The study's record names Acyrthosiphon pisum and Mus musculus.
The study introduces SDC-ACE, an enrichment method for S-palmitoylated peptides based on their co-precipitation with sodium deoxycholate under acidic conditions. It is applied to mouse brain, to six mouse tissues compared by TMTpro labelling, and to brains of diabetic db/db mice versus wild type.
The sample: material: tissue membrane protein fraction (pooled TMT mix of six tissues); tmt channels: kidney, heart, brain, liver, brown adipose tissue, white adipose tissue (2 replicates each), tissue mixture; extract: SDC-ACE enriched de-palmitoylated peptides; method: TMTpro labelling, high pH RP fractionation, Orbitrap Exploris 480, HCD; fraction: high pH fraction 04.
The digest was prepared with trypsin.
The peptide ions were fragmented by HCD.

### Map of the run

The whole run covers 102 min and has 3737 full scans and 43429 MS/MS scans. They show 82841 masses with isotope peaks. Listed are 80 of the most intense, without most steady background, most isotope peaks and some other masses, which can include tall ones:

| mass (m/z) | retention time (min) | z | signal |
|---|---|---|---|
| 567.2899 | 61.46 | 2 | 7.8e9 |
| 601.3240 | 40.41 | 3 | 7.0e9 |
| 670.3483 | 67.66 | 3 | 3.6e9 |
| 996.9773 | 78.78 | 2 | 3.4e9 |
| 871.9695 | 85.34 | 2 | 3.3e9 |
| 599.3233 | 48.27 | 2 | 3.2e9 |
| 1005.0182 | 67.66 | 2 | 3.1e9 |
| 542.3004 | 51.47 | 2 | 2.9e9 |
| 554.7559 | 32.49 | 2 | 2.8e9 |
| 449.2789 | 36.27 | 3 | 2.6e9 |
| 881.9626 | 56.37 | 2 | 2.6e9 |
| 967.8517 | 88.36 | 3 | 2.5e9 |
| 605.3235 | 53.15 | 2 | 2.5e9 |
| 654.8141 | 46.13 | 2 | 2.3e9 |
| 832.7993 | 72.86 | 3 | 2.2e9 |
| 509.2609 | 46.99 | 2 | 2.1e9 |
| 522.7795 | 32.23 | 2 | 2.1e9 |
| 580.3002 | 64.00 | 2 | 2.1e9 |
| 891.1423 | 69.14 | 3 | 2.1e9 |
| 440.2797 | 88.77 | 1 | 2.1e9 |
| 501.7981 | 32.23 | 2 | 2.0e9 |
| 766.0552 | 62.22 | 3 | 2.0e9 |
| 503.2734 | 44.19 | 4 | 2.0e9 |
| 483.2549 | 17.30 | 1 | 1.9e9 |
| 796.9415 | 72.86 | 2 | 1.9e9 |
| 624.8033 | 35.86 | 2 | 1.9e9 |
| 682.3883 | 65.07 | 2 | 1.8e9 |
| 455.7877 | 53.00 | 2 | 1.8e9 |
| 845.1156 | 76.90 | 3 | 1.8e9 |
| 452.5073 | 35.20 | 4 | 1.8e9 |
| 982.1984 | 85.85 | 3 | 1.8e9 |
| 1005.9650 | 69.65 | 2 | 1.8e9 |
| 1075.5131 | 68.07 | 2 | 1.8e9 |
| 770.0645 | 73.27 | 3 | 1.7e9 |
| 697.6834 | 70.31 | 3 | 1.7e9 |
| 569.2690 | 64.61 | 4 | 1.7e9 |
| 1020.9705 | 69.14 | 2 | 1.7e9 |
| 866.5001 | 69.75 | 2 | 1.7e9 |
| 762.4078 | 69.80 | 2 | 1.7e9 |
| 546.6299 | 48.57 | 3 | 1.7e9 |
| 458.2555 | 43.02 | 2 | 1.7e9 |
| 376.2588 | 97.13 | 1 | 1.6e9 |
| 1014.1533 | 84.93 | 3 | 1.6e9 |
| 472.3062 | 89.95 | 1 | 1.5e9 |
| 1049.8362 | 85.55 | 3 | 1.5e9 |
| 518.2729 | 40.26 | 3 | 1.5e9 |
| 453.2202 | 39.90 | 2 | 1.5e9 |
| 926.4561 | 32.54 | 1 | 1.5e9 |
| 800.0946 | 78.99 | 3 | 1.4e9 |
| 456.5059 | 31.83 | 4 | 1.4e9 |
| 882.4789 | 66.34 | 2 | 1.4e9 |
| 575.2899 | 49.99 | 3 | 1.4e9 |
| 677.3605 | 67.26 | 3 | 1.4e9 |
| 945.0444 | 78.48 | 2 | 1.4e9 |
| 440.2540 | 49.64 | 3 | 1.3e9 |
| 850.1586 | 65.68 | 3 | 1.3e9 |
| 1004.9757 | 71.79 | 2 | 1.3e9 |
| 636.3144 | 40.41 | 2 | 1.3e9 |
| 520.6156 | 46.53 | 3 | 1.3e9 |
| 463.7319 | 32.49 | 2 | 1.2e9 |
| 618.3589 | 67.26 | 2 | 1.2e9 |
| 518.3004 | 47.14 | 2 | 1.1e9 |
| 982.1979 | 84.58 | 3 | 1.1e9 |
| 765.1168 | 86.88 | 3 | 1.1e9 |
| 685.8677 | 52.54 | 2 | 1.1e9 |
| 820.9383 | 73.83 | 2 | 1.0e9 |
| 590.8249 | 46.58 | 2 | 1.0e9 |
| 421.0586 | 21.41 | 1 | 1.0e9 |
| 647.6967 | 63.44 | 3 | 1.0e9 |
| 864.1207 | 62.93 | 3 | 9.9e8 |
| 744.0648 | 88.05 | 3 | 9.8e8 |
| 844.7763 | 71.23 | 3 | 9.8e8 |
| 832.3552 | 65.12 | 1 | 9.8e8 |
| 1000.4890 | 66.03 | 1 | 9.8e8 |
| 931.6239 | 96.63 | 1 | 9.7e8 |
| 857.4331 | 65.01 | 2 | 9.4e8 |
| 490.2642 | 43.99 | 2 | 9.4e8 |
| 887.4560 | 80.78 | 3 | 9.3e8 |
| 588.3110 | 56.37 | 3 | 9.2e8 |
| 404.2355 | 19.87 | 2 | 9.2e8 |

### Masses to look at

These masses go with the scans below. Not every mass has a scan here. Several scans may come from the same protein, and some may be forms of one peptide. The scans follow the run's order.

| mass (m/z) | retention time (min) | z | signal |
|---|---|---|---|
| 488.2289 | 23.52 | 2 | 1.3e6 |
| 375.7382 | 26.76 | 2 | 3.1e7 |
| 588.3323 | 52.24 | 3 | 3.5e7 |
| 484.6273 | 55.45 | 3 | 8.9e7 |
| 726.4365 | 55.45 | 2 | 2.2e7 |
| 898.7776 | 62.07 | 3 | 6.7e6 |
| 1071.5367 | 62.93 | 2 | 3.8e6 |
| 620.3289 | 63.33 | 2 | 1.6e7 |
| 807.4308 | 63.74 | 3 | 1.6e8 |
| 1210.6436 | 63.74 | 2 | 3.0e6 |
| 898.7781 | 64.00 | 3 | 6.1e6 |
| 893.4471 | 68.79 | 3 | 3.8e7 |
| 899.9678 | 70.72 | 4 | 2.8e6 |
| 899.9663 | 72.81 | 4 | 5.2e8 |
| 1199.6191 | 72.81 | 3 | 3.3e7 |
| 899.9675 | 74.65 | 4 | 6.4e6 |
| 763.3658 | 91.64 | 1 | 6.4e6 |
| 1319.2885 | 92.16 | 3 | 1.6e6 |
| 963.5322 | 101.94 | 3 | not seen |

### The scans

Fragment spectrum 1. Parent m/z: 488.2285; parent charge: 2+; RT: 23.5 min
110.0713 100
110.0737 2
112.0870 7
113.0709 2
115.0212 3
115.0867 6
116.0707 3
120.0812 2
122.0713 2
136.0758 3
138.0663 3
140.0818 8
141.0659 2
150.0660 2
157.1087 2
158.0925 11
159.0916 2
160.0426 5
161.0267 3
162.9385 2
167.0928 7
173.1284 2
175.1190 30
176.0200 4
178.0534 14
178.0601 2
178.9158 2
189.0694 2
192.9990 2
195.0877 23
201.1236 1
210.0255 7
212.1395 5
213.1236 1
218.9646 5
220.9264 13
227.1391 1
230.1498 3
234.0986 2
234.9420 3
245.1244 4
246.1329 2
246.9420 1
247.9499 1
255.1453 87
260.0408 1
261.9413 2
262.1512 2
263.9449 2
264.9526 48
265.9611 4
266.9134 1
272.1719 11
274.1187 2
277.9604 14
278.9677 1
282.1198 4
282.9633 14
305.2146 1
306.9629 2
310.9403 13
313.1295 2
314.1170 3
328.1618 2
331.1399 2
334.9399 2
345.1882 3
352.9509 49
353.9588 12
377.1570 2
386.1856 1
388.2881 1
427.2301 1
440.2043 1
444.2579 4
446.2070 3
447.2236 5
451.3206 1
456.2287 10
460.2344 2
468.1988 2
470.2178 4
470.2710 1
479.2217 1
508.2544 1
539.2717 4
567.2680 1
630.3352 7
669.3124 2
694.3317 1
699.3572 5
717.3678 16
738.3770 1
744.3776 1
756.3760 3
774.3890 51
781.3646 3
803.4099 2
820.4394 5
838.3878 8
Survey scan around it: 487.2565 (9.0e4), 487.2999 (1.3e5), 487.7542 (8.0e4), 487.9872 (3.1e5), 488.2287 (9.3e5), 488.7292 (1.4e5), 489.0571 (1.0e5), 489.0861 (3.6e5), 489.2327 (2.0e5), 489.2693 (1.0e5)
Annotation:
Imm-H: 110.0713
y7-64: 774.3890
y1: 175.1190
b2: 195.0877
y6-64: 717.3678
y1-17: 158.0925
parent-64^2+: 456.2287
y7: 838.3878
Imm-R-17: 112.0870
a2: 167.0928
y5-64: 630.3352
b3: 282.1198
y2-17: 245.1244
a5: 539.2717
y4-64: 444.2579
y6: 781.3646
y3-64: 345.1882
y2: 262.1512
b4: 468.1988
int GSW-18: 313.1295
int GSW: 331.1399
Imm-W: 159.0916
y1-18: 157.1087
b5: 567.2680
parent-18^2+: 479.2217
a4: 440.2043
y5: 694.3317
y4: 508.2544
Best hit: HGSWVM(ox)SR (near certain)

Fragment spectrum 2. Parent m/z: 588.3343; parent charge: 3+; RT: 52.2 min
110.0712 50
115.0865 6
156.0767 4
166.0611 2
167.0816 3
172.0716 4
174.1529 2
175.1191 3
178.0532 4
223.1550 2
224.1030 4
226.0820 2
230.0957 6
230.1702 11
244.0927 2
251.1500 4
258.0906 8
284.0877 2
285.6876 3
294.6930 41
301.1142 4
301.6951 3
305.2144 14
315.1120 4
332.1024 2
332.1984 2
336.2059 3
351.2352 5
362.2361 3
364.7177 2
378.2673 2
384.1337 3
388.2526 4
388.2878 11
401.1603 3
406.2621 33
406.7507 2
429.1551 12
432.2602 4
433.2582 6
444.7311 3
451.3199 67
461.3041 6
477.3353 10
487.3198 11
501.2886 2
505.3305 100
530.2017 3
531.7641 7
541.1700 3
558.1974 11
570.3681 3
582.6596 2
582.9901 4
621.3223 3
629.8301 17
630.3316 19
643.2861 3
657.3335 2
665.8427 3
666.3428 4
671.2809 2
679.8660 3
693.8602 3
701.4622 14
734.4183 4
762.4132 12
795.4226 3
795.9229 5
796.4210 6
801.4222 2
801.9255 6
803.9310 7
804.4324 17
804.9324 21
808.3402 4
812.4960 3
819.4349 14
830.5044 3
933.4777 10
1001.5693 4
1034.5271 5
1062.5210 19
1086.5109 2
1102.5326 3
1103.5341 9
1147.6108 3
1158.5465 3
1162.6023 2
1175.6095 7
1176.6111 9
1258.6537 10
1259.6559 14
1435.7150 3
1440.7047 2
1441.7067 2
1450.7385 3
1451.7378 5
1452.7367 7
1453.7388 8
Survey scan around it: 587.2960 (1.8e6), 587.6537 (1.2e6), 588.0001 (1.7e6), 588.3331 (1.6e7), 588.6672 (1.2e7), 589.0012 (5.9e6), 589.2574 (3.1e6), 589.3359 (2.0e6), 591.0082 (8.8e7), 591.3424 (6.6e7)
Annotation:
b2: 505.3305
y1: 451.3199
Imm-H: 110.0712
y2^2+: 294.6930
b1: 406.2621
y8^2+ iso1: 630.3316
b7: 1062.5210
y8^2+: 629.8301
y8 iso1: 1259.6559
y3: 701.4622
b5: 819.4349
intact tag: 305.2144
int PC(cam)GN: 429.1551
b4: 762.4132
int PC(cam)GNE: 558.1974
b2-18: 487.3198
y8: 1258.6537
a2: 477.3353
b6: 933.4777
b8 iso1: 1176.6111
int PC(cam): 258.0906
b8: 1175.6095
int PC(cam)-28: 230.0957
y3^2+: 351.2352
a7: 1034.5271
y6: 1001.5693
int GN: 172.0716
a4: 734.4183
int GNE: 301.1142
int LH: 251.1500
parent-17^3+ iso1: 582.9901
int PC(cam)G: 315.1120
y4: 830.5044
y8-17^2+: 621.3223
y2-18: 570.3681
y4-18: 812.4960
a8: 1147.6108
int PC(cam)GNEL: 671.2809
int C(cam)GN: 332.1024
int NE: 244.0927
parent-17^3+: 582.6596
y4-18^2+: 406.7507
int NE-18: 226.0820
int LH-28: 223.1550
y6^2+: 501.2886
a1: 378.2673
b5-18: 801.4222
Best hit: (tmtpro)-TVPC(cam)GNELHK(tmtpro) (very likely)

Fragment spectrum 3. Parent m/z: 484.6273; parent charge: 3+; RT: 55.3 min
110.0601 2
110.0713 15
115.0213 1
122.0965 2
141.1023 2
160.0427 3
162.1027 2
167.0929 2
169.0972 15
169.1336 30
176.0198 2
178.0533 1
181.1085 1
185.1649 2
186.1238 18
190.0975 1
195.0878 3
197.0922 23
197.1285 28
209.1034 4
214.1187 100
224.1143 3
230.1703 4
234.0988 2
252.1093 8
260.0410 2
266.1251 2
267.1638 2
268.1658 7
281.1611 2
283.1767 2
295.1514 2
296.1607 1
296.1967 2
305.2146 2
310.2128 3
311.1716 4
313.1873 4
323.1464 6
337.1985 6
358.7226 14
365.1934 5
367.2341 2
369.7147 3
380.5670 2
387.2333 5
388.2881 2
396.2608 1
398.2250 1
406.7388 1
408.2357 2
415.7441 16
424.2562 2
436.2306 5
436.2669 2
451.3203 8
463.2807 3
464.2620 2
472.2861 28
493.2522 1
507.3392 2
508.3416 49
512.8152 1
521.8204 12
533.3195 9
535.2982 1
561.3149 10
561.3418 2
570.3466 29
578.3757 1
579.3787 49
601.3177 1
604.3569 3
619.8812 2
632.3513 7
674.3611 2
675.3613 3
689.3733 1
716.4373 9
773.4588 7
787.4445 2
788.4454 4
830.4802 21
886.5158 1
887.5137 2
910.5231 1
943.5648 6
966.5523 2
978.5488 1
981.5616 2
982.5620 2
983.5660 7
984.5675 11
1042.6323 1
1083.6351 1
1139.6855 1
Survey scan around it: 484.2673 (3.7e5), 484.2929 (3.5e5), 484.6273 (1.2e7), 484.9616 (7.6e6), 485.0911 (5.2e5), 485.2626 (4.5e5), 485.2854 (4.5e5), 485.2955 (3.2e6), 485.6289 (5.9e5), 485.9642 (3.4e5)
Annotation:
b2: 214.1187
y3: 579.3787
y2: 508.3416
int VP-28: 169.1336
y9^2+: 570.3466
y7^2+: 472.2861
int VP: 197.1285
b2-17: 197.0922
y6: 830.4802
a2: 186.1238
y6^2+: 415.7441
Imm-H: 110.0713
y4^2+: 358.7226
y8^2+: 521.8204
int PVIGGH: 561.3149
y4: 716.4373
int GGH: 252.1093
y1: 451.3203
y5: 773.4588
y7: 943.5648
int GGHA: 323.1464
int IGGH: 365.1934
y5^2+: 387.2333
b3: 313.1873
int NVP: 311.1716
int HA: 209.1034
int GH: 195.0878
int PVI: 310.2128
int PVIGG: 424.2562
y10^2+: 619.8812
intact tag: 305.2146
y9^3+: 380.5670
int GH-28: 167.0929
int GHA: 266.1251
int VPV: 296.1967
int PVIG: 367.2341
y8: 1042.6323
int HA-28: 181.1085
b3-17: 296.1607
y9: 1139.6855
Best hit: VNVPVIGGHAGK(tmtpro) (near certain)

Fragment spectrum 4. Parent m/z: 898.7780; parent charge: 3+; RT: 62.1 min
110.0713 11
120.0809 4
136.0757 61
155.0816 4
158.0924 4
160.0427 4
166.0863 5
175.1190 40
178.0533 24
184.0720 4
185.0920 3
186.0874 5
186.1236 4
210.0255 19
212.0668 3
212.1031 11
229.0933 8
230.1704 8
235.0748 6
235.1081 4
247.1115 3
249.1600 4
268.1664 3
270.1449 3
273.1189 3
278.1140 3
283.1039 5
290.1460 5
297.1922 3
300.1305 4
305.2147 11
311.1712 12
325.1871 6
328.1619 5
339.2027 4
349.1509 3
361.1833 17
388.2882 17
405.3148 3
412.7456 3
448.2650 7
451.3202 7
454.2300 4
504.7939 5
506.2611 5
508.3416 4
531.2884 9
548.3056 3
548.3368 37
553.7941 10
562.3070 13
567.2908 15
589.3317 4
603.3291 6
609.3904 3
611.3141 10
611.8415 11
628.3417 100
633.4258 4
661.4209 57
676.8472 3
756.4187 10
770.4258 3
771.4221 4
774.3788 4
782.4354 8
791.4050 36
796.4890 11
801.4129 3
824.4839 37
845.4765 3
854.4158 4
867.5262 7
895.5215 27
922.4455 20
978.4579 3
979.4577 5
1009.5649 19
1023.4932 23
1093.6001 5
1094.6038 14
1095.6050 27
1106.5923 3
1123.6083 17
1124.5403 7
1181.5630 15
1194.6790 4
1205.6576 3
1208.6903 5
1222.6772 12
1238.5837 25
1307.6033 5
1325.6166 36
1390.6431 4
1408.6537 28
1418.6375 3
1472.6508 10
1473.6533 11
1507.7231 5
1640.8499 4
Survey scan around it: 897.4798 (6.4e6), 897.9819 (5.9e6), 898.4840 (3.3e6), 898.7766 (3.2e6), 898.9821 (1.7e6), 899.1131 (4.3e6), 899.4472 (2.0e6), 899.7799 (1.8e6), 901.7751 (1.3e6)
Annotation:
y6: 628.3417
Imm-Y: 136.0757
b3: 661.4209
y1: 175.1190
b2: 548.3368
b4: 824.4839
y7: 791.4050
y13: 1325.6166
y14-64: 1408.6537
b5: 895.5215
a7: 1095.6050
y12: 1238.5837
y9: 1023.4932
y8: 922.4455
b6: 1009.5649
y3: 361.1833
b7: 1123.6083
y11: 1181.5630
b7^2+: 562.3070
b8: 1222.6772
b8^2+: 611.8415
intact tag: 305.2147
a4: 796.4890
y14 iso1: 1473.6533
b7-17^2+: 553.7941
y6-17: 611.3141
y14: 1472.6508
y5: 531.2884
int NN: 229.0933
y10: 1124.5403
b5^2+: 448.2650
a5: 867.5262
int M(ox)S: 235.0748
b8-17^2+: 603.3291
y15-64: 1507.7231
int AN: 186.0874
y2: 290.1460
int NNV: 328.1619
y13-18: 1307.6033
int PG: 155.0816
int YA: 235.1081
int ANN: 300.1305
a8: 1194.6790
int PGIAD: 454.2300
y1-17: 158.0924
y7-17: 774.3788
int PGIA: 339.2027
a3: 633.4258
int PGI: 268.1664
int YAN: 349.1509
b9-17^2+: 676.8472
a1: 405.3148
y2-17: 273.1189
int VM(ox): 247.1115
b4^2+: 412.7456
b8-17: 1205.6576
Best hit: K(tmtpro)DLYANNVM(ox)SGGTTMYPGIADR (near certain)

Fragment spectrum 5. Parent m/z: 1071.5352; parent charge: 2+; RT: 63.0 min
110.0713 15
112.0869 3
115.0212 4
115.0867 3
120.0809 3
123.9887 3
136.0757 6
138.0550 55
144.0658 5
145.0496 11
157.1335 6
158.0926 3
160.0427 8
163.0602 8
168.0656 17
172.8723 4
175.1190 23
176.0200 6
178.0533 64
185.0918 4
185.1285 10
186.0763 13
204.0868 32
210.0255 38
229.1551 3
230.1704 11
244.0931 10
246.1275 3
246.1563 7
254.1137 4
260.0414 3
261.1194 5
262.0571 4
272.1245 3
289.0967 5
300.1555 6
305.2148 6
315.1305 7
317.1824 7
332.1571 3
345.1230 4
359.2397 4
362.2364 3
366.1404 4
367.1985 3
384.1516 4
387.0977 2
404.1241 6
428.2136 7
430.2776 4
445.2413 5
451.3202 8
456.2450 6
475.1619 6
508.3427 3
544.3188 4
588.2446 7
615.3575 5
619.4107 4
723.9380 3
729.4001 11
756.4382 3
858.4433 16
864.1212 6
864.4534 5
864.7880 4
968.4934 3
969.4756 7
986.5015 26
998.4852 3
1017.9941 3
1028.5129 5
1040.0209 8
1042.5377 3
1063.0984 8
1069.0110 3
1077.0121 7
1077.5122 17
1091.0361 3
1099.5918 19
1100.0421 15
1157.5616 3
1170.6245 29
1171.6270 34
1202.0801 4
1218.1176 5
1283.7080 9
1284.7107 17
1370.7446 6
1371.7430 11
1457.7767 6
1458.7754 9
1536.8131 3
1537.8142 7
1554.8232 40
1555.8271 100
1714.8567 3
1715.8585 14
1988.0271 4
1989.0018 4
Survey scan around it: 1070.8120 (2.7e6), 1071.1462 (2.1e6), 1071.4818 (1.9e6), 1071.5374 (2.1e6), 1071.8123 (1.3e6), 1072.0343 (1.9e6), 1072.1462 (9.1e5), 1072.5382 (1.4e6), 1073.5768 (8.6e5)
Annotation: -
Best hit: no confident match

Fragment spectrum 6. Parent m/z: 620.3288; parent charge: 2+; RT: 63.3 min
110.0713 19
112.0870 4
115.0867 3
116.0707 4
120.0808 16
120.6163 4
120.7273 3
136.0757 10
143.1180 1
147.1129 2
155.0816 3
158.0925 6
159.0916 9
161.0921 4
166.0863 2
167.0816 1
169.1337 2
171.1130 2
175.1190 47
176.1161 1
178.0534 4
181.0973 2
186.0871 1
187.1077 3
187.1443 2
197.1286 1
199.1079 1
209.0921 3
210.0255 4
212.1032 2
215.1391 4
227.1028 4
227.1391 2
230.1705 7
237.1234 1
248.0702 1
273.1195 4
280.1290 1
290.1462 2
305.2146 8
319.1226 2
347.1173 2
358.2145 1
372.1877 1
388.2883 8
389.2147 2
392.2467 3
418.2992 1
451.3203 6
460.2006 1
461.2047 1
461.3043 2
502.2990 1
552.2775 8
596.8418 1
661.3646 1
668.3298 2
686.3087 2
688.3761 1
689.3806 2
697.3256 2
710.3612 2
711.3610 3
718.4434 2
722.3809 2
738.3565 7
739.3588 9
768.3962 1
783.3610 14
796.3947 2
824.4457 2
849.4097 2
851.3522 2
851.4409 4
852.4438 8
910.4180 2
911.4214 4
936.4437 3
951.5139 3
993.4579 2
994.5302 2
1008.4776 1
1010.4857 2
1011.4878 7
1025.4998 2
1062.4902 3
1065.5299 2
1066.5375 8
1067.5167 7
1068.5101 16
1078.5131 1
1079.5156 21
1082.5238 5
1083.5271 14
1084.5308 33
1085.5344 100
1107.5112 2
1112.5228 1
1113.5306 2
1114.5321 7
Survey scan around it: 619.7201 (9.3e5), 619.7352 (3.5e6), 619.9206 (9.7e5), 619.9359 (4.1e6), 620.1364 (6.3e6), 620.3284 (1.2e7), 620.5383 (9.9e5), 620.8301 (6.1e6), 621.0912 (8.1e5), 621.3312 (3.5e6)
Annotation:
y1: 175.1190
Imm-W: 159.0916
b2: 552.2775
intact tag: 305.2146
b3: 738.3565
y1-17: 158.0925
b4: 851.4409
y2-17: 273.1195
Imm-R-17: 112.0870
b1: 392.2467
y2: 290.1462
a3: 710.3612
y3: 389.2147
b6: 1065.5299
y4: 502.2990
y5: 688.3761
y3-17: 372.1877
Best hit: (tmtpro)-SC(cam)WLVDR (near certain)

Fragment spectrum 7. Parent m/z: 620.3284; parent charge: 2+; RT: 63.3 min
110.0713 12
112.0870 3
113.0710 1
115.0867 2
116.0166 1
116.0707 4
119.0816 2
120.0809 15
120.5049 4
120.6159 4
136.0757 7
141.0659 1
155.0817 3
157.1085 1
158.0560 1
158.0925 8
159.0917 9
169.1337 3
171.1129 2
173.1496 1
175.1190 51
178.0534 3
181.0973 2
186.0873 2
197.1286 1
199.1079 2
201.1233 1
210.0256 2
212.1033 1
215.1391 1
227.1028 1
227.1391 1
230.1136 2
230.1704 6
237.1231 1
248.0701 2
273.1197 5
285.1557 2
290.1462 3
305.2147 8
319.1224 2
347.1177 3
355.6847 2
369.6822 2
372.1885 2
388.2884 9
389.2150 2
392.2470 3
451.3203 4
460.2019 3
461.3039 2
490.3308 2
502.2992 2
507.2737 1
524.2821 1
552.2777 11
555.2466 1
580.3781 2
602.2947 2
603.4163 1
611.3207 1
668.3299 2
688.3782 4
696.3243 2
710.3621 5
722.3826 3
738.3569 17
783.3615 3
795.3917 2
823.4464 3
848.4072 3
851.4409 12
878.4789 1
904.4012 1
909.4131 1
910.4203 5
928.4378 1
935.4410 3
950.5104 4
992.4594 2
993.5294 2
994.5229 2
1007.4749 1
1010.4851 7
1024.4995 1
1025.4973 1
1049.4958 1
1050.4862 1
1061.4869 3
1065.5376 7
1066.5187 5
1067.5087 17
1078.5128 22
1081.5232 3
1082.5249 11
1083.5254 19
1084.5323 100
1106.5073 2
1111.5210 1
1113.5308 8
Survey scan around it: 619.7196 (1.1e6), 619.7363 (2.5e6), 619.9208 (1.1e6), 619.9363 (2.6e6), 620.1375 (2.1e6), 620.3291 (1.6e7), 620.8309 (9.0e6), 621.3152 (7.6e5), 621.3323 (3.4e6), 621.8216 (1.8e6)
The same precursor as scan 6 and at about the same time. The peaks in common include scan 6's b3, b4, b6, y1, y2, y3, y4 and y5.
Annotation:
y1: 175.1190
b3: 738.3569
b4: 851.4409
b2: 552.2777
Imm-W: 159.0917
intact tag: 305.2147
y1-17: 158.0925
b6: 1065.5376
a3: 710.3621
y2-17: 273.1197
y5: 688.3782
b5: 950.5104
b1: 392.2470
Imm-R-17: 112.0870
y6: 848.4072
int C(cam)WL: 460.2019
y2: 290.1462
a4: 823.4464
y4: 502.2992
y3: 389.2150
y3-17: 372.1885
y1-18: 157.1085
a2: 524.2821
parent-18^2+: 611.3207
Best hit: (tmtpro)-SC(cam)WLVDR (near certain)

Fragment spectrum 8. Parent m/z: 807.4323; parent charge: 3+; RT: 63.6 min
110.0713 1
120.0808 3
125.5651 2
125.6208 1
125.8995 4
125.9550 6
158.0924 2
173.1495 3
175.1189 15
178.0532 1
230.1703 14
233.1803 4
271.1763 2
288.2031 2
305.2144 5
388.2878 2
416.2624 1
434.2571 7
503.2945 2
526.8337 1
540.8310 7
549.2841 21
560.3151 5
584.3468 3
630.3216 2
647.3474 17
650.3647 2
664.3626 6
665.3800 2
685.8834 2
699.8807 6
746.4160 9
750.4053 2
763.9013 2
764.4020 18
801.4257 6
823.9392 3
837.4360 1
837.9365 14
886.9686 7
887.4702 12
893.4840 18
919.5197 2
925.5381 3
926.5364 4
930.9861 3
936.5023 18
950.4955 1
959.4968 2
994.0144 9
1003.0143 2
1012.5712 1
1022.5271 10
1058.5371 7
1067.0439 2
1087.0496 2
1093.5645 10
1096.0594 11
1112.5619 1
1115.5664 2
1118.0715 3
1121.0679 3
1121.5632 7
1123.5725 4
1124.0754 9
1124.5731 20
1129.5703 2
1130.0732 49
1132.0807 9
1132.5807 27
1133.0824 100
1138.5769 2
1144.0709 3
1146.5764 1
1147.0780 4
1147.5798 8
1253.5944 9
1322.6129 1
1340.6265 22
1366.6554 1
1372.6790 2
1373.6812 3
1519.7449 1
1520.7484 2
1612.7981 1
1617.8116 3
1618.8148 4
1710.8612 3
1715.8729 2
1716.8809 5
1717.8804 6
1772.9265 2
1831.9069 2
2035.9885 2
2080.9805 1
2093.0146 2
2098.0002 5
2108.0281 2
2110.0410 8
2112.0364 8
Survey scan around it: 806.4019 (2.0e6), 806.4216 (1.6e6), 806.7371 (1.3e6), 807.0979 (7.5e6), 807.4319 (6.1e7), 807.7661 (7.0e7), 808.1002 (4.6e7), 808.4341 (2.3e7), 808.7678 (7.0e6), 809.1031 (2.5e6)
Annotation:
y12: 1340.6265
b2: 549.2841
y14^2+: 936.5023
y8: 893.4840
b8^2+: 764.4020
y6: 647.3474
y1: 175.1189
b9^2+: 837.9365
b10^2+: 887.4702
y10: 1093.5645
y9: 1022.5271
y7: 746.4160
y11: 1253.5944
y15^2+: 994.0144
b4^2+: 540.8310
b14-17^2+: 1058.5371
y13^2+: 886.9686
b1: 434.2571
b7^2+: 699.8807
b6^2+: 664.3626
parent-18^3+: 801.4257
y5: 560.3151
intact tag: 305.2144
Imm-F: 120.0808
b5^2+: 584.3468
b11^2+: 930.9861
b13^2+: 1003.0143
y1-17: 158.0924
y2-17: 271.1763
y2: 288.2031
b14^2+: 1067.0439
y13: 1772.9265
b12^2+: 959.4968
y6-17: 630.3216
y4: 503.2945
y3: 416.2624
y12-18: 1322.6129
b12-18^2+: 950.4955
Best hit: (tmtpro)-EDVK(tmtpro)SC(cam)AEFVSGSQLR (near certain)

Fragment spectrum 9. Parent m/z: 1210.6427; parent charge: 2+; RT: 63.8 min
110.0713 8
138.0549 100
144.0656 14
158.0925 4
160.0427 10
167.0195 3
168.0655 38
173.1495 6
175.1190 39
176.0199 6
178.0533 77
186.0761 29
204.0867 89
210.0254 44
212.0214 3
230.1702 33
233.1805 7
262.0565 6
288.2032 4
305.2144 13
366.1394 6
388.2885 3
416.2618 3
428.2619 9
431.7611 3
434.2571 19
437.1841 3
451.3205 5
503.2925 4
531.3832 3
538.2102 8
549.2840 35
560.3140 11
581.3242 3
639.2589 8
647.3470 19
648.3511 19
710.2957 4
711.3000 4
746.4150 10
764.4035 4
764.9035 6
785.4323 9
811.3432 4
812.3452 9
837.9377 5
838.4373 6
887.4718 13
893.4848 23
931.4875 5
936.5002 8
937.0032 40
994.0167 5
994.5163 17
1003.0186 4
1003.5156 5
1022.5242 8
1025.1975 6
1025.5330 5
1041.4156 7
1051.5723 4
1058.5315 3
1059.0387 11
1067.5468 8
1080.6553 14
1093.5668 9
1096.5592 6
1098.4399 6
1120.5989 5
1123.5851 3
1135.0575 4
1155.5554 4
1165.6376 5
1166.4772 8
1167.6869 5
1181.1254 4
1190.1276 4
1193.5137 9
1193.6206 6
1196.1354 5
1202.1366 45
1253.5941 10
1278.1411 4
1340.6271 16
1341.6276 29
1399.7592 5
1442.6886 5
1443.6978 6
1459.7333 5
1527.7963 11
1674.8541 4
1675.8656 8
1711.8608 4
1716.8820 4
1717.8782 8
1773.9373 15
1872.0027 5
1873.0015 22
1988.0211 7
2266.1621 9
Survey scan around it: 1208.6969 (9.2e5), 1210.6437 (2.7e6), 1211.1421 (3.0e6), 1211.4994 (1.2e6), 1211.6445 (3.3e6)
Same neutral mass as scan 8, in a different charge state and at about the same time. The peaks in common include scan 8's y7, y8, y9, y10, y11, y12, y14^2+ and y15^2+.
Annotation:
parent-17^2+: 1202.1366
y1: 175.1190
b2: 549.2840
y8: 893.4848
b3: 648.3511
b1: 434.2571
y6: 647.3470
y12: 1340.6271
b10: 1773.9373
b4: 1080.6553
intact tag: 305.2144
b10^2+: 887.4718
b8: 1527.7963
y5: 560.3140
y7: 746.4150
y11: 1253.5941
y10: 1093.5668
y14^2+: 936.5002
b9 iso1: 1675.8656
y9: 1022.5242
b8^2+ iso1: 764.9035
b9^2+ iso1: 838.4373
b13^2+ iso1: 1003.5156
y14: 1872.0027
b5: 1167.6869
y15^2+: 994.0167
b9^2+: 837.9377
y4: 503.2925
b9: 1674.8541
y2: 288.2032
y1-17: 158.0925
b8^2+: 764.4035
b13^2+: 1003.0186
b14-17^2+: 1058.5315
b15^2+: 1123.5851
y3: 416.2618
Best hit: (tmtpro)-EDVK(tmtpro)SC(cam)AEFVSGSQLR (near certain)

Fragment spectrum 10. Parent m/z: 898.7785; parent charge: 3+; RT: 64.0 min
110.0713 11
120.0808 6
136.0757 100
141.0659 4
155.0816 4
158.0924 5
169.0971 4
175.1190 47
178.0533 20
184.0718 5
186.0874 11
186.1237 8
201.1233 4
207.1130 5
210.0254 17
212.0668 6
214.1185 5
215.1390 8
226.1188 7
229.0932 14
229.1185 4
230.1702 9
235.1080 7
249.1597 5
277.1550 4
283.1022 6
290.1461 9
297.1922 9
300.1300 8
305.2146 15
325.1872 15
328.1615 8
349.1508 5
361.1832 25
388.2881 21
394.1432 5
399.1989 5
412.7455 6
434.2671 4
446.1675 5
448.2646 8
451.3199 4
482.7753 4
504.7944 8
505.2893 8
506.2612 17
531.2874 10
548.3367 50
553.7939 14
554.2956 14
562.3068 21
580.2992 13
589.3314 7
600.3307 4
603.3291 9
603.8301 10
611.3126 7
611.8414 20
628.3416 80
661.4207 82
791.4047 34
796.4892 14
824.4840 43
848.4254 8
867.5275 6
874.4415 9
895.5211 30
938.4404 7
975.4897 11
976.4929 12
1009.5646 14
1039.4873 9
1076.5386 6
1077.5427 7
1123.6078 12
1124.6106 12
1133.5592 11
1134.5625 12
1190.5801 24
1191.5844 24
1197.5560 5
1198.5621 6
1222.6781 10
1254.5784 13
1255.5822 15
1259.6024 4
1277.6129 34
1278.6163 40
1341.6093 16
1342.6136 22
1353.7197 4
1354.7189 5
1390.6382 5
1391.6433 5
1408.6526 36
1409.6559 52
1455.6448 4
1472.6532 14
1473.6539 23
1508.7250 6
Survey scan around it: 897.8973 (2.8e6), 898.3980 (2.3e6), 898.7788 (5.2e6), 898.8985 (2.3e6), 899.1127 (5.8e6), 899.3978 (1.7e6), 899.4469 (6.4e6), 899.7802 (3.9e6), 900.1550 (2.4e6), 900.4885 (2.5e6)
The same precursor as scan 4, but 2 min later. A modification may sit on another residue here, which would move the fragments between the two sites. Recurring here: that scan's b8^2+, y1, y2, y3, y5, y6, y7 and y14.
Annotation:
Imm-Y: 136.0757
b3: 661.4207
y6: 628.3416
y14-64 iso1: 1409.6559
b2: 548.3367
y1: 175.1190
b4: 824.4840
y13-64 iso1: 1278.6163
y14-64: 1408.6526
y7: 791.4047
y13-64: 1277.6129
b5: 895.5211
y3: 361.1832
y12-64 iso1: 1191.5844
y12-64: 1190.5801
y14 iso1: 1473.6539
y13 iso1: 1342.6136
b7^2+: 562.3068
b8^2+: 611.8414
y13: 1341.6093
y12 iso1: 1255.5822
intact tag: 305.2146
b6: 1009.5646
y14: 1472.6532
int NN: 229.0932
b7-17^2+ iso1: 554.2956
b7-17^2+: 553.7939
a4: 796.4892
y12: 1254.5784
b7 iso1: 1124.6106
y11-64 iso1: 1134.5625
y9-64 iso1: 976.4929
b7: 1123.6078
y9-64: 975.4897
y11-64: 1133.5592
int AN: 186.0874
y5: 531.2874
b8-17^2+ iso1: 603.8301
b8: 1222.6781
y2: 290.1461
y8-64: 874.4415
y9: 1039.4873
b8-17^2+: 603.3291
b5^2+: 448.2646
int NNV: 328.1615
int ANN: 300.1300
b6^2+: 505.2893
int NV-28: 186.1237
y8: 938.4404
y10-64 iso1: 1077.5427
y6-17: 611.3126
int YA: 235.1080
y11 iso1: 1198.5621
b4^2+: 412.7455
y10-64: 1076.5386
a5: 867.5275
b9 iso1: 1354.7189
y11: 1197.5560
int NV: 214.1185
int LY-28: 249.1597
y1-17: 158.0924
int YA-28: 207.1130
int ANNV: 399.1989
int YAN: 349.1508
int DL-28: 201.1233
int PG: 155.0816
int DL: 229.1185
b9: 1353.7197
int LY: 277.1550
Best hit: K(tmtpro)DLYANNVMSGGTTM(ox)YPGIADR (very likely)

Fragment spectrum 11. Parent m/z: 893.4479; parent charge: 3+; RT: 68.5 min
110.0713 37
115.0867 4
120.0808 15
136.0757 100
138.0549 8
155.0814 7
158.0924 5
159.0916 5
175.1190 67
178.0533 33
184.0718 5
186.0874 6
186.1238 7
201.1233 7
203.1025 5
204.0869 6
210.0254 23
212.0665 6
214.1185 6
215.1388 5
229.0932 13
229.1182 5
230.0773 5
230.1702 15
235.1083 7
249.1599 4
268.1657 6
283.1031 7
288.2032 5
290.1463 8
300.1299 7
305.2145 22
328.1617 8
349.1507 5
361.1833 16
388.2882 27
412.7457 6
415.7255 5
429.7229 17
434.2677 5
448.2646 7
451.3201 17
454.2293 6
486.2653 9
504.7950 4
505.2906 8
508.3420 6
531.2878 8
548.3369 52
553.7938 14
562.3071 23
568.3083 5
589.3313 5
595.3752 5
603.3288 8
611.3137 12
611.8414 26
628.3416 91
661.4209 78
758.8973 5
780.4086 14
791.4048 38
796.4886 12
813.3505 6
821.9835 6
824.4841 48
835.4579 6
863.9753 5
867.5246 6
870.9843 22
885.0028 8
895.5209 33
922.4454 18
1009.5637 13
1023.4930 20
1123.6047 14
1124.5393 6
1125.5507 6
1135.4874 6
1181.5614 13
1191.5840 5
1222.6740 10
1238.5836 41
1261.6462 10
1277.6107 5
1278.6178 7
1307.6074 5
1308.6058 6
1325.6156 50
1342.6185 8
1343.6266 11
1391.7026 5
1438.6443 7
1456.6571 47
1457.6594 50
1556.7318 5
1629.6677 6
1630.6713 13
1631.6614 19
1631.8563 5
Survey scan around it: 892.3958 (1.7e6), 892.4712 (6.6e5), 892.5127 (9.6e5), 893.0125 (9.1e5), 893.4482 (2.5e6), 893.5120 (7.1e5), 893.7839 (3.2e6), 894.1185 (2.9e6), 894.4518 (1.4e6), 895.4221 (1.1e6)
Relative to scan 4, the neutral mass is about 15.99 Da lighter. Shared peaks include scan 4's y6, y7, y8, y9, y10, y11, y12 and y13. Moved by the same mass: scan 4's y14 to 1456.6571.
Annotation:
Imm-Y: 136.0757
y6: 628.3416
b3: 661.4209
y1: 175.1190
b2: 548.3369
y14 iso1: 1457.6594
y13: 1325.6156
b4: 824.4841
y14: 1456.6571
y12: 1238.5836
y7: 791.4048
b5: 895.5209
b8^2+: 611.8414
b7^2+: 562.3071
intact tag: 305.2145
y9: 1023.4930
y8: 922.4454
y3: 361.1833
b7: 1123.6047
b7-17^2+: 553.7938
b6: 1009.5637
int NN: 229.0932
y11: 1181.5614
a4: 796.4886
y6-17: 611.3137
b8: 1222.6740
y5: 531.2878
y2: 290.1463
b6^2+: 505.2906
int NNV: 328.1617
b8-17^2+: 603.3288
int ANN: 300.1299
int YA: 235.1083
y14-18: 1438.6443
int NV-28: 186.1238
b5^2+: 448.2646
int PG: 155.0814
int DL-28: 201.1233
b4^2+: 412.7457
int AN: 186.0874
int PGIAD: 454.2293
int PGI: 268.1657
y10 iso1: 1125.5507
y10: 1124.5393
a5: 867.5246
y13-18 iso1: 1308.6058
int NV: 214.1185
int DL: 229.1182
int TT: 203.1025
int YAN: 349.1507
y1-17: 158.0924
y13-18: 1307.6074
Best hit: K(tmtpro)DLYANNVMSGGTTMYPGIADR (near certain)

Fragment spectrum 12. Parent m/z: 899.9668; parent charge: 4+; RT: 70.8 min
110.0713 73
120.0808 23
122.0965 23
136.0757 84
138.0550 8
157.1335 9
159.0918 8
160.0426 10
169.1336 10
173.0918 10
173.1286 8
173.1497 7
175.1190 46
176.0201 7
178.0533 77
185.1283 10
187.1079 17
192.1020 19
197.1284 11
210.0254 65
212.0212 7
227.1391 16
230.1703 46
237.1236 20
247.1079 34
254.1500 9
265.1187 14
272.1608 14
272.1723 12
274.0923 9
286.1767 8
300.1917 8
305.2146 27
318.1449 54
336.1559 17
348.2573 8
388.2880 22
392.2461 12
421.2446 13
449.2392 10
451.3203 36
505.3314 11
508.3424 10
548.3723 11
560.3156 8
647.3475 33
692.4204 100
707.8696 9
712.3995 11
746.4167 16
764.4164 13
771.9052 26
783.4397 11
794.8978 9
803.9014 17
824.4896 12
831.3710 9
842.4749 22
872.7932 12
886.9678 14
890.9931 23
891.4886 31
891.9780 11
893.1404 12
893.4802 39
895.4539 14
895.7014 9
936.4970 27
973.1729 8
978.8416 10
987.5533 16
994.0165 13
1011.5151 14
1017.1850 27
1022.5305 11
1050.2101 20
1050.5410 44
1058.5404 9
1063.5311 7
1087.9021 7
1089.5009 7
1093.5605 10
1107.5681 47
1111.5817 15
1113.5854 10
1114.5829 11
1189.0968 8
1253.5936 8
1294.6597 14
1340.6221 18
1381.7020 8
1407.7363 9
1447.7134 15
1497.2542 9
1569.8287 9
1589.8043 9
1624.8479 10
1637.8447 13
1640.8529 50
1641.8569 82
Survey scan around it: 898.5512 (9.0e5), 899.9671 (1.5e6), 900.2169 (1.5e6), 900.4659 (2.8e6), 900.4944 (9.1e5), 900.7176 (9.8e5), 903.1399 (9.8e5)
Compared with scan 8, the neutral mass is about 1176.56 Da heavier. The peaks in common include that scan's y8, y9, y10, y11, y12, y13^2+, y14^2+ and y15^2+.
Annotation:
Imm-Y: 136.0757
b3-18: 318.1449
y1: 175.1190
y22^3+ iso1: 1050.5410
y8: 893.4802
b2-18: 247.1079
y6: 647.3475
intact tag: 305.2146
y21^3+: 1017.1850
y14^2+: 936.4970
Imm-F: 120.0808
y22^3+: 1050.2101
a2: 237.1236
y12: 1340.6221
b3: 336.1559
y7: 746.4167
y24^3+: 1111.5817
y13^2+: 886.9678
b2: 265.1187
y15^2+: 994.0165
a4: 421.2446
y18^3+: 893.1404
y9: 1022.5305
y20^3+: 978.8416
b4: 449.2392
y10: 1093.5605
y16^2+: 1058.5404
parent-17^4+: 895.7014
int TAL: 286.1767
y11: 1253.5936
y5: 560.3156
y23^3+: 1087.9021
Best hit: YTALVDQEEK(tmtpro)EDVK(tmtpro)SC(cam)AEFVSGSQLR (near certain)

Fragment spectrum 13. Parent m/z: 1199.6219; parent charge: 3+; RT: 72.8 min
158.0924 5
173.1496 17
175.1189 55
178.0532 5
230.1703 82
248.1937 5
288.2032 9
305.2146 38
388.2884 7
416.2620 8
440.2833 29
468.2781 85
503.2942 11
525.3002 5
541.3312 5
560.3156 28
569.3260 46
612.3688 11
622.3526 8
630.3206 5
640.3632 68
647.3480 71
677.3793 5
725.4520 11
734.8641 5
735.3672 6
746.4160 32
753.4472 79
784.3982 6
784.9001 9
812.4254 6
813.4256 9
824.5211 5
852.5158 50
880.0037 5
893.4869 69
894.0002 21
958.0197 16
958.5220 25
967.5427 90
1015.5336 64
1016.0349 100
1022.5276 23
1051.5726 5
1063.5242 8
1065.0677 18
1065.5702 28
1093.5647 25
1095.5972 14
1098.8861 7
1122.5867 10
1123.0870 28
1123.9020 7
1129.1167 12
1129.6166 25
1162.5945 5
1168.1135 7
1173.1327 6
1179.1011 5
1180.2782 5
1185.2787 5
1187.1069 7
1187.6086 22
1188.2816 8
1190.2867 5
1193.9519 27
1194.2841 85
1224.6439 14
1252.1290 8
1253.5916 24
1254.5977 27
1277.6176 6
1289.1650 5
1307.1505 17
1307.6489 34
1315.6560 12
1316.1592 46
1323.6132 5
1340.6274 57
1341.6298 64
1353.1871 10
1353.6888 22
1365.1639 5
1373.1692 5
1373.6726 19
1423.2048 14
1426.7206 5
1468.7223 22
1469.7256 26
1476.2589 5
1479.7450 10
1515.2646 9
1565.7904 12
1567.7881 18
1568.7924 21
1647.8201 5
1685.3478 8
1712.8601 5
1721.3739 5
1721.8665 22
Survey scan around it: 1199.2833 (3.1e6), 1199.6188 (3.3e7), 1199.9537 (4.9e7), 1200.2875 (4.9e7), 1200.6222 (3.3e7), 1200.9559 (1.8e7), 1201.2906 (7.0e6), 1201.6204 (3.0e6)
The same neutral mass as scan 12, at another charge, but 2 min later. Shared peaks include that scan's y5, y6, y7, y8, y9, y10, y11 and y12.
Annotation:
parent-17^3+ iso1: 1194.2841
y6: 647.3480
y8: 893.4869
y12 iso1: 1341.6298
y12: 1340.6274
y1: 175.1189
intact tag: 305.2146
y7: 746.4160
y5: 560.3156
y11 iso1: 1254.5977
parent-17^3+: 1193.9519
y10: 1093.5647
b14^2+ iso1: 1129.6166
y11: 1253.5916
y9: 1022.5276
b14^2+: 1129.1167
y22-18^2+: 1565.7904
y4: 503.2942
y2: 288.2032
y3: 416.2620
y6-17: 630.3206
y1-17: 158.0924
int K(tmtpro)ED: 677.3793
Best hit: YTALVDQEEK(tmtpro)EDVK(tmtpro)SC(cam)AEFVSGSQLR (very likely)

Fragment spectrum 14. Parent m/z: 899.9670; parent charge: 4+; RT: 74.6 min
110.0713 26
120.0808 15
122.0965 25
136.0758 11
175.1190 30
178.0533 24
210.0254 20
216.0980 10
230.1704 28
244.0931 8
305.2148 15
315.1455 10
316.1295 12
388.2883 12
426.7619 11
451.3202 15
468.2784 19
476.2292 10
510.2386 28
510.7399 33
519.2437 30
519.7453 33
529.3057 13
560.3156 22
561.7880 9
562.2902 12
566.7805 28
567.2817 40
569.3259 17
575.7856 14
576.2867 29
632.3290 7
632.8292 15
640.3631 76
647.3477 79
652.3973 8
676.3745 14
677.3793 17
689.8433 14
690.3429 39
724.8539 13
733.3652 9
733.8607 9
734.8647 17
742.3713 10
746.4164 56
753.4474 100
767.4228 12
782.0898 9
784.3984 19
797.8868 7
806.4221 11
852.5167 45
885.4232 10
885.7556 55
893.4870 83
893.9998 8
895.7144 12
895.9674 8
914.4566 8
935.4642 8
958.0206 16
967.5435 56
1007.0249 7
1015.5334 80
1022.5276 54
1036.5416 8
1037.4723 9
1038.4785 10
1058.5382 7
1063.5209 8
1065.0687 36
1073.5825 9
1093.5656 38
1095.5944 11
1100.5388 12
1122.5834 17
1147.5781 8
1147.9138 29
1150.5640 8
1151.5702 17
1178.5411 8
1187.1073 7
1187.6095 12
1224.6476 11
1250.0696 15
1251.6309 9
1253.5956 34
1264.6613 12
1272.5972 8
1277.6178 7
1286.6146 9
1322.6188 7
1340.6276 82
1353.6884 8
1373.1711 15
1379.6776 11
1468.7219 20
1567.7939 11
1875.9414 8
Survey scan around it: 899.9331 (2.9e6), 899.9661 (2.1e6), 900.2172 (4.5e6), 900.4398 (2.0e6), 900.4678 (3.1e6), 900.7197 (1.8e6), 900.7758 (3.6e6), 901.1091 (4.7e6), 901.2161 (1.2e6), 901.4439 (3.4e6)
Same precursor as scan 12, but 4 min later. Recurring here: that scan's y6, y7, y8, y9, y10, y11, y12 and y16^2+.
Annotation:
y8: 893.4870
y12: 1340.6276
y6: 647.3477
y7: 746.4164
y9: 1022.5276
y10: 1093.5656
y11: 1253.5956
y1: 175.1190
y5: 560.3156
int K(tmtpro)ED: 677.3793
Imm-F: 120.0808
intact tag: 305.2148
parent-17^4+: 895.7144
int EK(tmtpro)ED: 806.4221
Imm-Y: 136.0758
b15^3+: 782.0898
parent-17^4+ iso1: 895.9674
y16^2+: 1058.5382
y12-18: 1322.6188
Best hit: YTALVDQEEK(tmtpro)EDVK(tmtpro)SC(cam)AEFVSGSQLR (very likely)

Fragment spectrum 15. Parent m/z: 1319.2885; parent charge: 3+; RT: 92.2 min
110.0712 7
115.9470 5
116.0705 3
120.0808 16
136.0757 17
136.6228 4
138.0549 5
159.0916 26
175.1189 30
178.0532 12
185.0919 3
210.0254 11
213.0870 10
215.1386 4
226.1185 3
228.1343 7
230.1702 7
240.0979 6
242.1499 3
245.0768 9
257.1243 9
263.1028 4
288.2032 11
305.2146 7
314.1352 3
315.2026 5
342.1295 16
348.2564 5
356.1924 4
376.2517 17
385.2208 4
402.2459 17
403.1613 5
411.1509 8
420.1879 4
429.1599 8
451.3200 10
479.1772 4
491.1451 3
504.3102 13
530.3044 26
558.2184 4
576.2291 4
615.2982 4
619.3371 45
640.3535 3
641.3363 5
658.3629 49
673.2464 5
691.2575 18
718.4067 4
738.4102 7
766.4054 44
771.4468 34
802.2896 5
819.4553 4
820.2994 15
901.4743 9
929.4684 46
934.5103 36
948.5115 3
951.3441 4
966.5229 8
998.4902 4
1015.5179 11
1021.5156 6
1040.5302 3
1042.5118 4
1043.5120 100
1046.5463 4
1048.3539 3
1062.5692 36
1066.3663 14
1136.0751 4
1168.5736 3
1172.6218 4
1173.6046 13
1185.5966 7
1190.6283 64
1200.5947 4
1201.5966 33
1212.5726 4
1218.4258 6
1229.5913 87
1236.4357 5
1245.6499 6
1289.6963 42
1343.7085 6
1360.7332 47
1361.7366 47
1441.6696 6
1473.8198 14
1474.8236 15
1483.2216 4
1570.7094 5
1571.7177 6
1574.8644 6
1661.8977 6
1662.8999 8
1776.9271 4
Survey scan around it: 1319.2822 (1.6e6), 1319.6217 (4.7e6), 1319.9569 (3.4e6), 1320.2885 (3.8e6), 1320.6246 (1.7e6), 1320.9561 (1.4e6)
Annotation:
b6: 1043.5120
b7: 1229.5913
y9: 1190.6283
y5: 658.3629
y11 iso1: 1361.7366
y11: 1360.7332
b5: 929.4684
b3: 619.3371
b4: 766.4054
y10: 1289.6963
y7: 934.5103
y8: 1062.5692
y6: 771.4468
a7: 1201.5966
y1: 175.1189
Imm-W: 159.0916
y4: 530.3044
int PDESFD: 691.2575
y3: 402.2459
Imm-Y: 136.0757
b1: 376.2517
int PDE: 342.1295
Imm-F: 120.0808
y12 iso1: 1474.8236
y12: 1473.8198
y9-17: 1173.6046
b2: 504.3102
y2: 288.2032
a6: 1015.5179
int PD: 213.0870
int DE: 245.0768
a5: 901.4743
int QQ: 257.1243
int PDES: 429.1599
y14 iso1: 1662.8999
int VQ: 228.1343
intact tag: 305.2146
a4: 738.4102
b10 iso1: 1571.7177
y13: 1574.8644
y14: 1661.8977
b9: 1441.6696
y11-17: 1343.7085
b10: 1570.7094
y5-17: 641.3363
a1: 348.2564
int DESF: 479.1772
y15: 1776.9271
int QQY: 420.1879
b7-17: 1212.5726
int VQQ: 356.1924
int DF: 263.1028
int TL: 215.1386
int PDESF: 576.2291
y3-17: 385.2208
int DEMD: 491.1451
int IQ: 242.1499
int PD-28: 185.0919
Best hit: (tmtpro)-AQDFYNWPDESFDEMDSTLAVQQYIQQNIR (near certain)

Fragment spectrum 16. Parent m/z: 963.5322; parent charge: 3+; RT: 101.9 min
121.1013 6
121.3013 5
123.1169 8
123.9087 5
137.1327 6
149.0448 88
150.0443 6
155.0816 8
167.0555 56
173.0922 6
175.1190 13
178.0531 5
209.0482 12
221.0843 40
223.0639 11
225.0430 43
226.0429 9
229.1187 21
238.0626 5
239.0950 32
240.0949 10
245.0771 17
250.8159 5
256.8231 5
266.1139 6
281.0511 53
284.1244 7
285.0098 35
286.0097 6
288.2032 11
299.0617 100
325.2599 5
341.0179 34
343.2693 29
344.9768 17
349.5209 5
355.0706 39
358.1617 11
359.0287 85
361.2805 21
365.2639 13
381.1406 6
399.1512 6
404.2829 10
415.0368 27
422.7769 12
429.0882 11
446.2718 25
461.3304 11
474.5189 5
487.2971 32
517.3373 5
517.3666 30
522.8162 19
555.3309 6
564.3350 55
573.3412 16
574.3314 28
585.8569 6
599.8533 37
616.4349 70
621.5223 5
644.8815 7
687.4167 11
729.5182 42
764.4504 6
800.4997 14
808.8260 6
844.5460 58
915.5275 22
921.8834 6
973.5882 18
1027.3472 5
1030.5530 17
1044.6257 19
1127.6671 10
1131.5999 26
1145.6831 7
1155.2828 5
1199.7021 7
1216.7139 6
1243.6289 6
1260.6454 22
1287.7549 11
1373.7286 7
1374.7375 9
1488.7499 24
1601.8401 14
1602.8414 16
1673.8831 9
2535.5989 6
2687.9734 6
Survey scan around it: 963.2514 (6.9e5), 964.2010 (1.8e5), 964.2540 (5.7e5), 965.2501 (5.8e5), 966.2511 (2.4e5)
Annotation:
b3: 616.4349
b5: 844.5460
b4: 729.5182
b2: 517.3666
y5: 574.3314
y10: 1131.5999
y4: 446.2718
y13: 1488.7499
y11: 1260.6454
y8: 915.5275
b7: 1044.6257
b6: 973.5882
y9: 1030.5530
y14 iso1: 1602.8414
y14: 1601.8401
y7: 800.4997
y1: 175.1190
int LDE: 358.1617
y6: 687.4167
b10: 1287.7549
y2: 288.2032
b1: 404.2829
b8-18: 1127.6671
y12 iso1: 1374.7375
b8: 1145.6831
y12: 1373.7286
b9: 1216.7139
Best hit: (tmtpro)-VLVLDEATAAIDLETDDLIQGTIR (near certain)

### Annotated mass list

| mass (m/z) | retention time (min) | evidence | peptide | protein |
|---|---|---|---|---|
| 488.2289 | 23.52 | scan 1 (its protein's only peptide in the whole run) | HGSWVM(ox)SR | Fmo2 (rests on one peptide) |
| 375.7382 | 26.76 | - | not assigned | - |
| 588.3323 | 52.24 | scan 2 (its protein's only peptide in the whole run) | (tmtpro)-TVPC(cam)GNELHK(tmtpro) | Rab31 (rests on one peptide) |
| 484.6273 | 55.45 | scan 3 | VNVPVIGGHAGK(tmtpro) | Mdh2 |
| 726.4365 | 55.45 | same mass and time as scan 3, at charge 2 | VNVPVIGGHAGK(tmtpro) | Mdh2 |
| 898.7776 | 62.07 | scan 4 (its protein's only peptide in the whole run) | K(tmtpro)DLYANNVM(ox)SGGTTMYPGIADR | Acta1 (rests on one peptide) |
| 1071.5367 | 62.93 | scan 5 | not assigned | - |
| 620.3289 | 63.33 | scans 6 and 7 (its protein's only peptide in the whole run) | (tmtpro)-SC(cam)WLVDR | Tmem204 (rests on one peptide) |
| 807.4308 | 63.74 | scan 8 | (tmtpro)-EDVK(tmtpro)SC(cam)AEFVSGSQLR | Atp5pd |
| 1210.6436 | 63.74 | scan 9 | (tmtpro)-EDVK(tmtpro)SC(cam)AEFVSGSQLR | Atp5pd |
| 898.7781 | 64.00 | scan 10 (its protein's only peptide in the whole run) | K(tmtpro)DLYANNVMSGGTTM(ox)YPGIADR | Acta1 (rests on one peptide) |
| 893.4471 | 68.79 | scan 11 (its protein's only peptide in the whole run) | K(tmtpro)DLYANNVMSGGTTMYPGIADR | Acta1 (rests on one peptide) |
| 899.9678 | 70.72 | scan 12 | YTALVDQEEK(tmtpro)EDVK(tmtpro)SC(cam)AEFVSGSQLR | Atp5pd |
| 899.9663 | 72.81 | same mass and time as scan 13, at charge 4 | YTALVDQEEK(tmtpro)EDVK(tmtpro)SC(cam)AEFVSGSQLR | Atp5pd |
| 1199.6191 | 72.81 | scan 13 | YTALVDQEEK(tmtpro)EDVK(tmtpro)SC(cam)AEFVSGSQLR | Atp5pd |
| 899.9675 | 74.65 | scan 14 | YTALVDQEEK(tmtpro)EDVK(tmtpro)SC(cam)AEFVSGSQLR | Atp5pd |
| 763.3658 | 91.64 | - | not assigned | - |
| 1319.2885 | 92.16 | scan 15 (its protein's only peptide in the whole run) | (tmtpro)-AQDFYNWPDESFDEMDSTLAVQQYIQQNIR | Mob4 (rests on one peptide) |
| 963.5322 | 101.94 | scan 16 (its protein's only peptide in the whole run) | (tmtpro)-VLVLDEATAAIDLETDDLIQGTIR | Abcc3 (rests on one peptide) |

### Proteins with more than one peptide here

- Scans 8, 9, 12, 13 and 14: 2 peptides of ATP synthase peripheral stalk subunit d, mitochondrial (Atp5pd, Q9DCX2). These scans cover residues 86-111 of its 161 residues.